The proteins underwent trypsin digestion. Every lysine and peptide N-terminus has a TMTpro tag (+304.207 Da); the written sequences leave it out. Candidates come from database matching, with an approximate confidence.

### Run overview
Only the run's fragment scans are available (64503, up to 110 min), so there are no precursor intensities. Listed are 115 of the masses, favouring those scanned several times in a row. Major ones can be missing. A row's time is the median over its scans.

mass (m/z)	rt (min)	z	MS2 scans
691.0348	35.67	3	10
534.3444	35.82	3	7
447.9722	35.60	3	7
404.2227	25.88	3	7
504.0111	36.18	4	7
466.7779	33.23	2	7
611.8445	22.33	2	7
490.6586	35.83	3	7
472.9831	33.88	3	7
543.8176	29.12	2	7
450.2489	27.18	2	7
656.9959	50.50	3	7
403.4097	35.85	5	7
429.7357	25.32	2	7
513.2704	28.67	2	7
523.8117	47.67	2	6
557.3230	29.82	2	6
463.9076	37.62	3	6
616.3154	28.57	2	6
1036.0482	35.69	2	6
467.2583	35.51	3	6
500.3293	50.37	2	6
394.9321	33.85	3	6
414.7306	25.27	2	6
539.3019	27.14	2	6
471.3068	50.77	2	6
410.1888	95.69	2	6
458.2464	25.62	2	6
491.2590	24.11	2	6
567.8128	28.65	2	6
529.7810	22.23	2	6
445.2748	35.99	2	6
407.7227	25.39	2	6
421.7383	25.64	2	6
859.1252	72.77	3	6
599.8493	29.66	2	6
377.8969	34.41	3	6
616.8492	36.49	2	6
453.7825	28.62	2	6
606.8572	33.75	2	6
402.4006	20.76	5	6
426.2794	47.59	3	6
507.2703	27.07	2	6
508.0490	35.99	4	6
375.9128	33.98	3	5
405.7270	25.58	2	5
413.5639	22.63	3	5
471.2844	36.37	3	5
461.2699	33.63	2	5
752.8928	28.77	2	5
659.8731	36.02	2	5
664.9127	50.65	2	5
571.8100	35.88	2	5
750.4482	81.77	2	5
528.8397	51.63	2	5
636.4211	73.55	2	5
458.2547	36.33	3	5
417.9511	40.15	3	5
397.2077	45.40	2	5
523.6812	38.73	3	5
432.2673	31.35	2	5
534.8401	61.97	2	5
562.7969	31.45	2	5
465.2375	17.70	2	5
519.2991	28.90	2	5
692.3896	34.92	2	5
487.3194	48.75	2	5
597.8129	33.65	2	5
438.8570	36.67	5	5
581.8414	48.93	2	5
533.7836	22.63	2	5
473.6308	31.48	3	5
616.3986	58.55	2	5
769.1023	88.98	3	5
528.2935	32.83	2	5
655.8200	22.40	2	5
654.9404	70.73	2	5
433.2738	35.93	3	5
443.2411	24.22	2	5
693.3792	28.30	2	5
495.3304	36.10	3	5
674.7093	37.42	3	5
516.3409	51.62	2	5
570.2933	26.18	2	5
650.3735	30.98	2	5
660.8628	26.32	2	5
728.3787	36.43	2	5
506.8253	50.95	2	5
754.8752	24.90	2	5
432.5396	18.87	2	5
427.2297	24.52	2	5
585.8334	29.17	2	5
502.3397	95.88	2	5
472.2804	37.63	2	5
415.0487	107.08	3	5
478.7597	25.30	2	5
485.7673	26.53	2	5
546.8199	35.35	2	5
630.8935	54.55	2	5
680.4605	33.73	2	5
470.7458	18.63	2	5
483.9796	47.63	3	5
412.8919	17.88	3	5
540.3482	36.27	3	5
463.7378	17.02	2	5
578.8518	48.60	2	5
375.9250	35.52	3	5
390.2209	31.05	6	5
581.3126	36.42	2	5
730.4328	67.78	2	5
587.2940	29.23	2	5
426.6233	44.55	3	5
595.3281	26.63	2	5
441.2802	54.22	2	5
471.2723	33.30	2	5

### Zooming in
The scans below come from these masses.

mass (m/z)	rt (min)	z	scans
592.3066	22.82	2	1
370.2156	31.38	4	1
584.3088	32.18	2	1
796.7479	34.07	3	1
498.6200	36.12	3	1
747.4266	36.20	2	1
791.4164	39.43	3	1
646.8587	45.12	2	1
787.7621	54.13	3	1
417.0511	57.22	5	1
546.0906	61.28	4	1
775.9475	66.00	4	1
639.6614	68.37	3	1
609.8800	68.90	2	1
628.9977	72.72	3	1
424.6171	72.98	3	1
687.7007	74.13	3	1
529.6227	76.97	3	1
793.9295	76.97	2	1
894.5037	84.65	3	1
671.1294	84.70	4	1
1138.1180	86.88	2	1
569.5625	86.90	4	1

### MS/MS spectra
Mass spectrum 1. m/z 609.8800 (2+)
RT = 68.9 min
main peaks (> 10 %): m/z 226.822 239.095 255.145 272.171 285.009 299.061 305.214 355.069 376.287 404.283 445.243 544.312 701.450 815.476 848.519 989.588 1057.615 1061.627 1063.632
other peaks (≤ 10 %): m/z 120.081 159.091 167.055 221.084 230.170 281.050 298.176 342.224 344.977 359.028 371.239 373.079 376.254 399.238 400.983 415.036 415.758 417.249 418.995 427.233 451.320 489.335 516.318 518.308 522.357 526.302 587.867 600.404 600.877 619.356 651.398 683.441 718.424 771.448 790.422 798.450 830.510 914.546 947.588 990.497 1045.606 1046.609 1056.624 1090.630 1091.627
Shortlist: {"VPVTFVPR": "firm"}
Peak assignments:
y7+: 815.476
b1+: 404.283
a1+: 376.287
y2+: 272.171
b4+: 701.450
y2-NH3+: 255.145
b5+: 848.519
internal PVTFV: 544.312
internal PVTF: 445.243
cleaved tag: 305.214
b4-H2O+: 683.441
b3+: 600.404
immonium F: 120.081
b6+: 947.588
y5+: 619.356
internal PVT: 298.176
y3+: 371.239
b5-H2O+: 830.510
y4+: 518.308
precursor-H2O++: 600.877
y6+: 718.424
y7-NH3+: 798.450
y7-H2O++: 399.238

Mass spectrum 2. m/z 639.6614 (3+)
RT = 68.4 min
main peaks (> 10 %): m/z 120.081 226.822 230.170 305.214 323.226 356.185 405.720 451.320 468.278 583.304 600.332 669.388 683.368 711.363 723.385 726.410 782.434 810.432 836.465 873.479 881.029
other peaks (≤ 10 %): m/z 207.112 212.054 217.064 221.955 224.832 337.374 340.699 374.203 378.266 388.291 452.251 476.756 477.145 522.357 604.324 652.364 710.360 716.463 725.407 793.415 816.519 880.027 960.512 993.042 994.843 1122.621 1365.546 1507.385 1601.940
Shortlist: {"YDQVM[Oxidation]SFGW[Dioxidation]K": "good"}
Peak assignments:
b3+: 711.363
y3+: 726.410
y1+: 451.320
b4+: 810.432
b2+: 583.304
immonium F: 120.081
b1+: 468.278
cleaved tag: 305.214
y2+: 669.388
a4+: 782.434
a3+: 683.368
y4+: 873.479
y2-NH3+: 652.364
y5+: 960.512

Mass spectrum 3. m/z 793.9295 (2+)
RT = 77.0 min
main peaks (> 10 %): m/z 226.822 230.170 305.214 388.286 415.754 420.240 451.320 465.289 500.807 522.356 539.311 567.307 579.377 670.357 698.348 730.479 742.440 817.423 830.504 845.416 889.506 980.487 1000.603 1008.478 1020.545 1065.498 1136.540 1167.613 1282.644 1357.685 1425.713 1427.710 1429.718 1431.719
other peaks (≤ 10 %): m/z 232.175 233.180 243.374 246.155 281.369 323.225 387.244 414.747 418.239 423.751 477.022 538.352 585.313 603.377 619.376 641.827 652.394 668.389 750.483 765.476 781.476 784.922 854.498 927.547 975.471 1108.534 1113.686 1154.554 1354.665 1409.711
Shortlist: {"DFMFYGAK": "firm"}
Peak assignments:
y1+: 451.320
b4+: 845.416
b1+: 420.240
y3+: 579.377
b3+: 698.348
y4+: 742.440
b5+: 1008.478
b2+: 567.307
y5+: 889.506
b6+: 1065.498
y7+: 1167.613
cleaved tag: 305.214
b7+: 1136.540
y2+: 522.356
a4+: 817.423
a3+: 670.357
a5+: 980.487
y6+: 1020.545
a2+: 539.311
precursor-H2O++: 784.922

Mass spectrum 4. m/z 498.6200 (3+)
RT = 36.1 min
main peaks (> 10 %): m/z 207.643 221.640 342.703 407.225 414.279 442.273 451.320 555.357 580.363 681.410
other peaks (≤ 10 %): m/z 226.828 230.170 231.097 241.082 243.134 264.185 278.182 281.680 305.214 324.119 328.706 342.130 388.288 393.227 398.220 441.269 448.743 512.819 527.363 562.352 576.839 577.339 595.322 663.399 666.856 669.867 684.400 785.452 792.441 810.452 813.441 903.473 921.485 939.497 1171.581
Shortlist: {"HIEETEK": "firm"}
Peak assignments:
b1+: 442.273
y1+: 451.320
b3++: 342.703
y2+: 580.363
a1+: 414.279
y3+: 681.410
b1++: 221.640
b2+: 555.357
b4++: 407.225
y4+: 810.452
b2++: 278.182
cleaved tag: 305.214
b3+: 684.400
b5-H2O++: 448.743
y5+: 939.497
y2-H2O+: 562.352
y4-H2O+: 792.441
internal ET: 231.097
y5-H2O+: 921.485
y2-H2O++: 281.680
a2+: 527.363
internal IE: 243.134
b4+: 813.441
b4-H2O++: 398.220
a4+: 785.452
y3-H2O+: 663.399

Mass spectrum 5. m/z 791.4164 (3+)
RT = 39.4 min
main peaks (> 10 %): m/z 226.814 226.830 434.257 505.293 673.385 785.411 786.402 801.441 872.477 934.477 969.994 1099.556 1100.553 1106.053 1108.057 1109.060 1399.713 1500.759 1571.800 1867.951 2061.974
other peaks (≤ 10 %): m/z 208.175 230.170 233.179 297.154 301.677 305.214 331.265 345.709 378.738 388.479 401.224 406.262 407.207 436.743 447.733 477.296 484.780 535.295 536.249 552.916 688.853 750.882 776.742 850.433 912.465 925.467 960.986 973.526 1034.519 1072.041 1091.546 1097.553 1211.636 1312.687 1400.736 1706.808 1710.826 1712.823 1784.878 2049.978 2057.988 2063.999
Shortlist: {"EAPAQATSTGGEKEMTR": "firm"}
Peak assignments:
b2+: 505.293
y15++: 934.477
b1+: 434.257
y16++: 969.994
b4+: 673.385
y11+: 1500.759
y15+: 1867.951
b5+: 801.441
y10+: 1399.713
b6+: 872.477
precursor-H2O+++: 785.411
y12++: 786.402
y12+: 1571.800
b16++: 1099.556
y8+: 1211.636
y3+: 407.207
internal PAQ: 297.154
y9+: 1312.687
y11++: 750.882
y4+: 536.249
a1+: 406.262
y5++: 484.780
y13++: 850.433
cleaved tag: 305.214
a2+: 477.296
b7+: 973.526
y16-H2O++: 960.986
y15-H2O++: 925.467

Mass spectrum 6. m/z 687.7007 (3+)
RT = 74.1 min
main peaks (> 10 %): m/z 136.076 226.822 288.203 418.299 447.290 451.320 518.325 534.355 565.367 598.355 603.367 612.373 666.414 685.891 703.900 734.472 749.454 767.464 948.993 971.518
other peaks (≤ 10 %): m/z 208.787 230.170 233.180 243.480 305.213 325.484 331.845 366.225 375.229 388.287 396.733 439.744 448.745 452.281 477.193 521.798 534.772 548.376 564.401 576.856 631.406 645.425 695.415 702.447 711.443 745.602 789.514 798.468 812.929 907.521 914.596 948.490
Shortlist: {"FLTTM[Oxidation]GYESLM[Oxidation]K": "firm"}
Peak assignments:
y1+: 451.320
b2+: 565.367
b6+: 971.518
y2-CH4SO+: 534.355
y2+: 598.355
immonium Y: 136.076
y4-CH4SO+: 734.472
b3+: 666.414
b4+: 767.464
b4-H2O+: 749.454
cleaved tag: 305.213
b1+: 452.281
y3+: 711.443
y4+: 798.468
b6-CH4SO+: 907.521

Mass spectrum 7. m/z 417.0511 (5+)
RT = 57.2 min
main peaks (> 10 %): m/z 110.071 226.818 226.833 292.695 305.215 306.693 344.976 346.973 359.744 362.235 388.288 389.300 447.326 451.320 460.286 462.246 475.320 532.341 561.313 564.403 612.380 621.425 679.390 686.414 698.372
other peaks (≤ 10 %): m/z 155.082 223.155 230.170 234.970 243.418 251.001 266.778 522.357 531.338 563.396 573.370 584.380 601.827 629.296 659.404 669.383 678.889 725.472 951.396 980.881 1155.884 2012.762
Shortlist: {"GLHLPEKHVTWR": "firm"}
Peak assignments:
b2+: 475.320
immonium H: 110.071
y3+: 462.246
cleaved tag: 305.215
y4+: 561.313
b1+: 362.235
b3++: 306.693
a2+: 447.326
b3+: 612.380
y8++ iso1: 679.390
y5+: 698.372
y8++: 678.889
internal PEK: 659.404
a3+: 584.380

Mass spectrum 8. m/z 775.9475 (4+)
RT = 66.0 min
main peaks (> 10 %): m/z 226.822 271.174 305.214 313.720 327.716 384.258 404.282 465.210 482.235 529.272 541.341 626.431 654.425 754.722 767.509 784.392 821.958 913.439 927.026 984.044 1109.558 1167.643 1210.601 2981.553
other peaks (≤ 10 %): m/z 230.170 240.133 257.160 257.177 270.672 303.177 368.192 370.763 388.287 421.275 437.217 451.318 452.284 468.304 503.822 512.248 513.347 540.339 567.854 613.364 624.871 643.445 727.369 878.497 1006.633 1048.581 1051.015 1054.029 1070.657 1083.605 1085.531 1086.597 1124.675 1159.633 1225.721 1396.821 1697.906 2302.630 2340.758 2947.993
Shortlist: {"VHIIPAAQNPLKTPVEGPTPEQR": "firm"}
Peak assignments:
b2+: 541.341
b4+: 767.509
b2++: 271.174
b3+: 654.425
y10+: 1109.558
y14++: 927.026
b3++: 327.716
y7+: 784.392
b1+: 404.282
b4++: 384.258
y19++: 1167.643
y15++: 984.044
y11+: 1210.601
y8+: 913.439
y12++: 821.958
cleaved tag: 305.214
a3+: 626.431
internal PAAQN: 482.235
y4+: 529.272
internal PAAQ: 368.192
b8++: 567.854
y2+: 303.177
y6+: 727.369
b7++: 503.822
a2+: 513.347
internal PAA: 240.133
y17++: 1083.605
internal PLK: 643.445
b6++: 468.304
y13++: 878.497
b9++: 624.871
y4-NH3+: 512.248
b7+: 1006.633

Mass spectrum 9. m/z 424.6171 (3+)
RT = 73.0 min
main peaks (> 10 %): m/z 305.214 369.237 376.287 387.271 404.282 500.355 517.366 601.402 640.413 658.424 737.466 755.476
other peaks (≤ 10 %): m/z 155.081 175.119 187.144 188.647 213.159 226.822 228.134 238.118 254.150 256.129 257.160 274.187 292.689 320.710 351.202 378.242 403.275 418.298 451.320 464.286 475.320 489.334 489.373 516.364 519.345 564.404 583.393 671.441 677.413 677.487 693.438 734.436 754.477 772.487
Shortlist: {"VLPGTIIVR": "firm"}
Peak assignments:
b1+: 404.282
b2+: 517.366
y6+: 658.424
y3+: 387.271
a1+: 376.287
y7+: 755.476
y7-H2O+: 737.466
y6-H2O+: 640.413
y4+: 500.355
y5+: 601.402
cleaved tag: 305.214
y7-H2O++: 369.237
y1+: 175.119
y7++: 378.242
y2+: 274.187
b4+: 671.441
internal PG: 155.081
internal PGT: 256.129
a2+: 489.373
y2-NH3+: 257.160
b5+: 772.487
y6-H2O++: 320.710
internal PGT-H2O: 238.118
b5-H2O+: 754.477
y5-NH3++: 292.689
internal IV: 213.159
y5-H2O+: 583.393

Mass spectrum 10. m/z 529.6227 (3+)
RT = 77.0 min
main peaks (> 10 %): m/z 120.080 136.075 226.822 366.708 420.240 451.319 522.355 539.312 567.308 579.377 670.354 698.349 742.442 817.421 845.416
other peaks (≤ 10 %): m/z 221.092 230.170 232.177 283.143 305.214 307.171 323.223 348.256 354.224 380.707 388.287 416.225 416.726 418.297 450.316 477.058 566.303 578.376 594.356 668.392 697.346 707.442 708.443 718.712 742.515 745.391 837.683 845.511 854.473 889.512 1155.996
Same neutral mass as scan 3, at another charge and at about the same time. Shared peaks include that scan's b2+, b3+, b4+, y1+, y2+, y3+, y4+ and y5+.
Shortlist: {"DFMFYGAK": "firm"}
Peak assignments:
b3+: 698.349
y3+: 579.377
b2+: 567.308
immonium Y: 136.075
y1+: 451.319
immonium F: 120.080
b4+: 845.416
y2+: 522.355
b1+: 420.240
a3+: 670.354
a4+: 817.421
y4+: 742.442
a2+: 539.312
internal YG: 221.092
cleaved tag: 305.214
y5+: 889.512

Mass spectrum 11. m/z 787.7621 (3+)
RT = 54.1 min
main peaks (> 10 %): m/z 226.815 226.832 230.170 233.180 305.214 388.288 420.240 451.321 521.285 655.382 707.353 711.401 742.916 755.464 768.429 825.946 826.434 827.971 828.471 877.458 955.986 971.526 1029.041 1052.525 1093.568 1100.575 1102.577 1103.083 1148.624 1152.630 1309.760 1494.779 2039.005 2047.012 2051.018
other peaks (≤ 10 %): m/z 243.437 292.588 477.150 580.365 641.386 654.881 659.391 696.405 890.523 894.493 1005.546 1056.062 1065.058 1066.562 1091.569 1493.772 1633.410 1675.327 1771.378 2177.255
Shortlist: {"DTGEGIKPEDMEK": "firm"}
Peak assignments:
y6+: 1052.525
b7++: 655.382
b10++: 825.946
y3+: 711.401
b6+: 877.458
b1+: 420.240
y1+: 451.321
y4+: 826.434
b12++: 955.986
cleaved tag: 305.214
y7++: 742.916
b4+: 707.353
b7+: 1309.760
b9++: 768.429
y9++ iso1: 828.471
y12++: 971.526
b2+: 521.285
y9++: 827.971
y2+: 580.365

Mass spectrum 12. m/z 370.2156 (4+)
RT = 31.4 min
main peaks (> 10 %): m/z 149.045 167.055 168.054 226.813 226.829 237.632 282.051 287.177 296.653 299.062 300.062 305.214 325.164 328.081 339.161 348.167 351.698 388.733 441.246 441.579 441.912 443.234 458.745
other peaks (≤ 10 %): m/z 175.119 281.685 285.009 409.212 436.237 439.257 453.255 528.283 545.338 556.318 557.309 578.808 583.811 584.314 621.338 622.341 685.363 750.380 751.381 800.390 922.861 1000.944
Shortlist: {"TRVDELRER": "firm"}
Peak assignments:
y4++: 287.177
b4++: 388.733
y5++: 351.698
y7++: 458.745
y3-NH3+: 443.234
cleaved tag: 305.214
b5++: 453.255
y1+: 175.119
y6++: 409.212
b2++: 281.685
y8-NH3++: 528.283
y4-NH3+: 556.318
b2-NH3+: 545.338
y6-NH3+: 800.390
y5-NH3+: 685.363

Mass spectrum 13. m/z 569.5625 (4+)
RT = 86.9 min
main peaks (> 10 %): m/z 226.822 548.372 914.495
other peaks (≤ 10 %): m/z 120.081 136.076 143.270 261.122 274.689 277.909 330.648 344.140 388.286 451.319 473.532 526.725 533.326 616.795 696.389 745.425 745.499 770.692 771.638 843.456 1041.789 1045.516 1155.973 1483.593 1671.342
Shortlist: {"DIYFAPYLNYYPK": "firm"}
Peak assignments:
y2+: 548.372
b5+: 914.495
b2+: 533.326
b3+: 696.389
immonium F: 120.081
y1+: 451.319
immonium Y: 136.076
b4+: 843.456
y2++: 274.689

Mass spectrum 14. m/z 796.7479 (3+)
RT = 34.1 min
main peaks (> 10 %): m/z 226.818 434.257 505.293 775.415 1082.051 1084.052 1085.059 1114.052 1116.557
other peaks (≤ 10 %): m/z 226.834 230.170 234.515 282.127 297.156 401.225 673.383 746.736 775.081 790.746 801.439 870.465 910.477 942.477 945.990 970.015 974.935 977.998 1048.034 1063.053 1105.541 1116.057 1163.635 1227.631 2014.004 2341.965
Relative to scan 5, this peptide measures about 15.99 Da heavier. Recurring here: scan 5's b1+, b2+, b4+ and b5+. Moved by the same mass, divided by the ion's charge: scan 5's y8+ to 1227.631, y15++ to 942.477, y16++ to 977.998.
Shortlist: {"EAPAQATSTGGEKEM[Oxidation]TR": "good"}
Peak assignments:
precursor-CH4SO+++: 775.415
b2+: 505.293
b1+: 434.257
y15-CH4SO++: 910.477
precursor-H2O+++: 790.746
y15++: 942.477
b4+: 673.383
y16-CH4SO++: 945.990
b5+: 801.439
y8-CH4SO+: 1163.635
b15-H2O++: 1048.034
y16++: 977.998
y8+: 1227.631

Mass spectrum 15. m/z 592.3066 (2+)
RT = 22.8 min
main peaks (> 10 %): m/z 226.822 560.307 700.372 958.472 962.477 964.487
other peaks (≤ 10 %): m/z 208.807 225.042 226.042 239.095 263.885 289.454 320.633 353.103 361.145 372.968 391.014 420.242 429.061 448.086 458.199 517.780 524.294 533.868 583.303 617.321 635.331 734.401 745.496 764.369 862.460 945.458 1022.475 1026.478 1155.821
Shortlist: {"DQSVQM[Oxidation]R": "good"}
Peak assignments:
precursor-CH4SO++: 560.307
y6-CH4SO+: 700.372
b3+: 635.331
b4+: 734.401
b1+: 420.242
b5+: 862.460
y6+: 764.369
b3-H2O+: 617.321
precursor-H2O++: 583.303

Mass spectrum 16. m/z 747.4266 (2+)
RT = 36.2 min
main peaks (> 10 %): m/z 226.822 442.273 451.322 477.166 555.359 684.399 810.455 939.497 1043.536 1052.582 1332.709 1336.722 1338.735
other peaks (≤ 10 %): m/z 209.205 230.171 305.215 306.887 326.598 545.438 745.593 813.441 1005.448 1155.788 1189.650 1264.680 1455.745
Same neutral mass as scan 4, in a different charge state and at about the same time. Shared peaks include scan 4's b1+, b2+, b3+, b4+, y1+, y4+ and y5+.
Shortlist: {"HIEETEK": "firm"}
Peak assignments:
b1+: 442.273
y5+: 939.497
b2+: 555.359
y6+: 1052.582
b3+: 684.399
y1+: 451.322
y4+: 810.455
b6+: 1043.536
cleaved tag: 305.215
b4+: 813.441

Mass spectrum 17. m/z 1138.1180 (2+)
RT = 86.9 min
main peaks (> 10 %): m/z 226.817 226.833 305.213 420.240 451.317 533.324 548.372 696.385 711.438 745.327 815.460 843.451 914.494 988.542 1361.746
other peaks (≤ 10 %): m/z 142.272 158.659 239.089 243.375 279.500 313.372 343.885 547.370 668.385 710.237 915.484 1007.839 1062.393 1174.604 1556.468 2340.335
The same neutral mass as scan 13, at another charge and at about the same time. Recurring here: scan 13's b2+, b3+, b4+, b5+, y1+ and y2+.
Shortlist: {"DIYFAPYLNYYPK": "firm"}
Peak assignments:
y2+: 548.372
b5+: 914.494
b1+: 420.240
b4+: 843.451
b2+: 533.324
y3+: 711.438
b3+: 696.385
y1+: 451.317
y8+: 1361.746
cleaved tag: 305.213
a4+: 815.460
y5+: 988.542
a3+: 668.385
b7+: 1174.604

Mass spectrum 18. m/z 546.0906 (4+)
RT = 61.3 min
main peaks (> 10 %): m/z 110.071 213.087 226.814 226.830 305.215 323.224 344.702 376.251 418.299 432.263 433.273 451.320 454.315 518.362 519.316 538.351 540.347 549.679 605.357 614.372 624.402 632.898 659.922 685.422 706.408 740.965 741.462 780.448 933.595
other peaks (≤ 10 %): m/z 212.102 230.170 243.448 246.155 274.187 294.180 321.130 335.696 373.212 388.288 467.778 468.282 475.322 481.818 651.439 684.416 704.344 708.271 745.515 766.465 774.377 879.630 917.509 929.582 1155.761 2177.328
Shortlist: {"KGLPTAAAPDLSK": "firm"}
Peak assignments:
y2+: 538.351
y1+: 451.320
b7++: 624.402
cleaved tag: 305.215
b3++: 454.315
b8++: 659.922
y5++: 432.263
y3+: 651.439
y6++ iso1: 468.282
y6++: 467.778
y4+: 766.465
a3+: 879.630

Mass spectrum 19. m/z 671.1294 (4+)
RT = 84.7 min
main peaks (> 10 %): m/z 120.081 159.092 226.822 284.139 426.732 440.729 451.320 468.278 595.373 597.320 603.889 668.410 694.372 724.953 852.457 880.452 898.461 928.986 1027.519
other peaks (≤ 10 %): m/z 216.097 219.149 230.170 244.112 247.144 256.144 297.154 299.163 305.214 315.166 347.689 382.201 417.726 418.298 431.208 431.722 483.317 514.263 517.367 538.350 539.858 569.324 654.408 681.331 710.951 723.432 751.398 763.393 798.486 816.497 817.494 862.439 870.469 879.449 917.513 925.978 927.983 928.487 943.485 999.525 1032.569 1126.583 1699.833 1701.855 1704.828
Shortlist: {"LKDLQEIFM[Oxidation]DTGAGSK": "firm"}
Peak assignments:
immonium F: 120.081
b6++: 668.410
b7++: 724.953
y3+: 595.373
y1+: 451.320
b5++: 603.889
internal AGS: 216.097
b1+: 418.298
cleaved tag: 305.214
y2+: 538.350
b8++: 798.486
b3++: 483.317
y5+: 723.432
b4++: 539.858

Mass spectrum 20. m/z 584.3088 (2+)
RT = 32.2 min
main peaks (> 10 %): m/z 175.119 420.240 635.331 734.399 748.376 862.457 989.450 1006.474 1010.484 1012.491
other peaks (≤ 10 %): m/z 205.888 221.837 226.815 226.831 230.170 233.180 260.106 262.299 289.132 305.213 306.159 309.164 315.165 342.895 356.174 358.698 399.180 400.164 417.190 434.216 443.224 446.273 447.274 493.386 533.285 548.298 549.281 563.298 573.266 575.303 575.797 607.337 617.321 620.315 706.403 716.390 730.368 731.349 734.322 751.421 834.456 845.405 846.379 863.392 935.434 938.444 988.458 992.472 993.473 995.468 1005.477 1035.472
Compared with scan 15, the neutral mass is about 16.00 Da lighter. Recurring here: that scan's b1+, b3+, b4+ and b5+. Shifted by that mass: that scan's y6+ to 748.376.
Shortlist: {"DQSVQMR": "firm"}
Peak assignments:
y6+: 748.376
b3+: 635.331
b4+: 734.399
y1+: 175.119
b5+: 862.457
b1+: 420.240
b3-H2O+: 617.321
b2+: 548.298
y6-H2O+: 730.368
y2-NH3+: 289.132
y6-NH3+: 731.349
a4+: 706.403
y3+: 434.216
y5+: 620.315
y2+: 306.159
internal QSV: 315.165
y4+: 533.285
y3-NH3+: 417.190
internal QSVQ: 443.224
precursor-NH3++: 575.797
b4-H2O+: 716.390
precursor-H2O++: 575.303
cleaved tag: 305.213
a3+: 607.337

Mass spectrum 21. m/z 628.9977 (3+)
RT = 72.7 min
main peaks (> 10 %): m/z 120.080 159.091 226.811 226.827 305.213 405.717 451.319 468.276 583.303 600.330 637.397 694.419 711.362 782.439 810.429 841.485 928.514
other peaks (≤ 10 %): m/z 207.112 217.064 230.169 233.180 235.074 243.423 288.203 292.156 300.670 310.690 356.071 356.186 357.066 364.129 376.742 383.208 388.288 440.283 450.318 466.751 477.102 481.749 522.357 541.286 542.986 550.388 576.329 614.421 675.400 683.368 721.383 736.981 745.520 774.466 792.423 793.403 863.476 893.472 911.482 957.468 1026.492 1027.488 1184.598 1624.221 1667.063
Compared with scan 2, the neutral mass is about 31.99 Da lighter. Recurring here: scan 2's b1+, b2+, b3+, b4+ and y1+. Shifted by that mass: that scan's y2+ to 637.397, y3+ to 694.419, y4+ to 841.485, y5+ to 928.514.
Shortlist: {"YDQVM[Oxidation]SFGWK": "firm"}
Peak assignments:
b3+: 711.362
y1+: 451.319
y3+: 694.419
b4+: 810.429
b2+: 583.303
y2+: 637.397
immonium F: 120.080
b1+: 468.276
immonium W: 159.091
a4+: 782.439
cleaved tag: 305.213
y4+: 841.485
y5+: 928.514
a3+: 683.368
y2-NH3++: 310.690
internal M[Oxidation]S-H2O: 217.064
b4-H2O+: 792.423
internal M[Oxidation]S: 235.074
b5-CH4SO+: 893.472
b5+: 957.468
b6-H2O+ iso1: 1027.488
b6-H2O+: 1026.492
a1+: 440.283
b4-NH3+: 793.403

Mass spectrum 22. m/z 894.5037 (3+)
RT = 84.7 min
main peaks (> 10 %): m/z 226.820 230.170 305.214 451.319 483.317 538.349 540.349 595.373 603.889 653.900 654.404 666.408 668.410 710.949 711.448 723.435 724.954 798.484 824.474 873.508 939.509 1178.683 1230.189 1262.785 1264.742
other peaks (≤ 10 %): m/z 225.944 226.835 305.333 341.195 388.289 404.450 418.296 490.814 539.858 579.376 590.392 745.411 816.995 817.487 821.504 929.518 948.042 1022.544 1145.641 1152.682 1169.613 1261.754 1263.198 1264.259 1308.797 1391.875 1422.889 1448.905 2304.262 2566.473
Same neutral mass as scan 19, at another charge and at about the same time. Shared peaks include that scan's b5++, b6++, b7++, b8++, y1+, y2+, y3+ and y5+.
Shortlist: {"LKDLQEIFM[Oxidation]DTGAGSK": "firm"}
Peak assignments:
b6++: 668.410
y1+: 451.319
b7++: 724.954
y5+: 723.435
b8++: 798.484
y6+: 824.474
y3+: 595.373
b3++: 483.317
b5++: 603.889
y7+: 939.509
y4+: 666.408
cleaved tag: 305.214
y2+: 538.349
y8-CH4SO+: 1022.544
y9-CH4SO+: 1169.613
b4++: 539.858
b10++: 929.518
b1+: 418.296
b7+: 1448.905

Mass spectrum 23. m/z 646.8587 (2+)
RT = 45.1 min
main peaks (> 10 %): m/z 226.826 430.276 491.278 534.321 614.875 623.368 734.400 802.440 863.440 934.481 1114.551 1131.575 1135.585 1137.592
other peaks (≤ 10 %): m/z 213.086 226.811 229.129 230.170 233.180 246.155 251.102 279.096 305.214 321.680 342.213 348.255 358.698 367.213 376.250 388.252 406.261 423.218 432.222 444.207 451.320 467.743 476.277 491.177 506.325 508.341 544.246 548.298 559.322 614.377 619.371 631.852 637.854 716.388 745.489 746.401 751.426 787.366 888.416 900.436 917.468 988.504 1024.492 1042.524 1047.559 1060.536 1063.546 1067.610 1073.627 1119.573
Shortlist: {"ADGVSEAIAR": "firm"}
Peak assignments:
y8+: 802.440
y4+: 430.276
b7+: 934.481
b2+: 491.278
b6+: 863.440
b5+: 734.400
y9+: 917.468
b1+: 376.250
b8+: 1047.559
b3+: 548.298
cleaved tag: 305.214
precursor-H2O++: 637.854
b5-H2O+: 716.388
y2-NH3+: 229.129
y2+: 246.155
y9-NH3+: 900.436
y3-NH3+: 342.213
a1+: 348.255
y5+: 559.322
Looks chimeric with: TQPDYDYQDGK, charge 3, m/z 646.66; its peaks: y1+ 451.320, y2+ 508.341, b2+ 534.321, y3+ 623.368, b4+ 746.401, y4+ 751.426, b6+ 1024.492

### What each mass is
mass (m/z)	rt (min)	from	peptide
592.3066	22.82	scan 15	DQSVQM[Oxidation]R
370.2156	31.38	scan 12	TRVDELRER
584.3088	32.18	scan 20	DQSVQMR
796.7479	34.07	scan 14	EAPAQATSTGGEKEM[Oxidation]TR
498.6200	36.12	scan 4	HIEETEK
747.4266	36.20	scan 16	HIEETEK
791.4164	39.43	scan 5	EAPAQATSTGGEKEMTR
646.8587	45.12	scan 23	ADGVSEAIAR
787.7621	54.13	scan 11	DTGEGIKPEDMEK
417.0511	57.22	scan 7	GLHLPEKHVTWR
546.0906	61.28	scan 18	KGLPTAAAPDLSK
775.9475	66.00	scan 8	VHIIPAAQNPLKTPVEGPTPEQR
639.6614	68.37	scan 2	YDQVM[Oxidation]SFGW[Dioxidation]K
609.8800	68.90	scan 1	VPVTFVPR
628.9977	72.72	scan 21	YDQVM[Oxidation]SFGWK
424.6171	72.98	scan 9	VLPGTIIVR
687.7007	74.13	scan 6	FLTTM[Oxidation]GYESLM[Oxidation]K
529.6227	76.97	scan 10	DFMFYGAK
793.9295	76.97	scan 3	DFMFYGAK
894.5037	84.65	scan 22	LKDLQEIFM[Oxidation]DTGAGSK
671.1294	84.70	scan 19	LKDLQEIFM[Oxidation]DTGAGSK
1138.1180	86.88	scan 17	DIYFAPYLNYYPK
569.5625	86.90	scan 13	DIYFAPYLNYYPK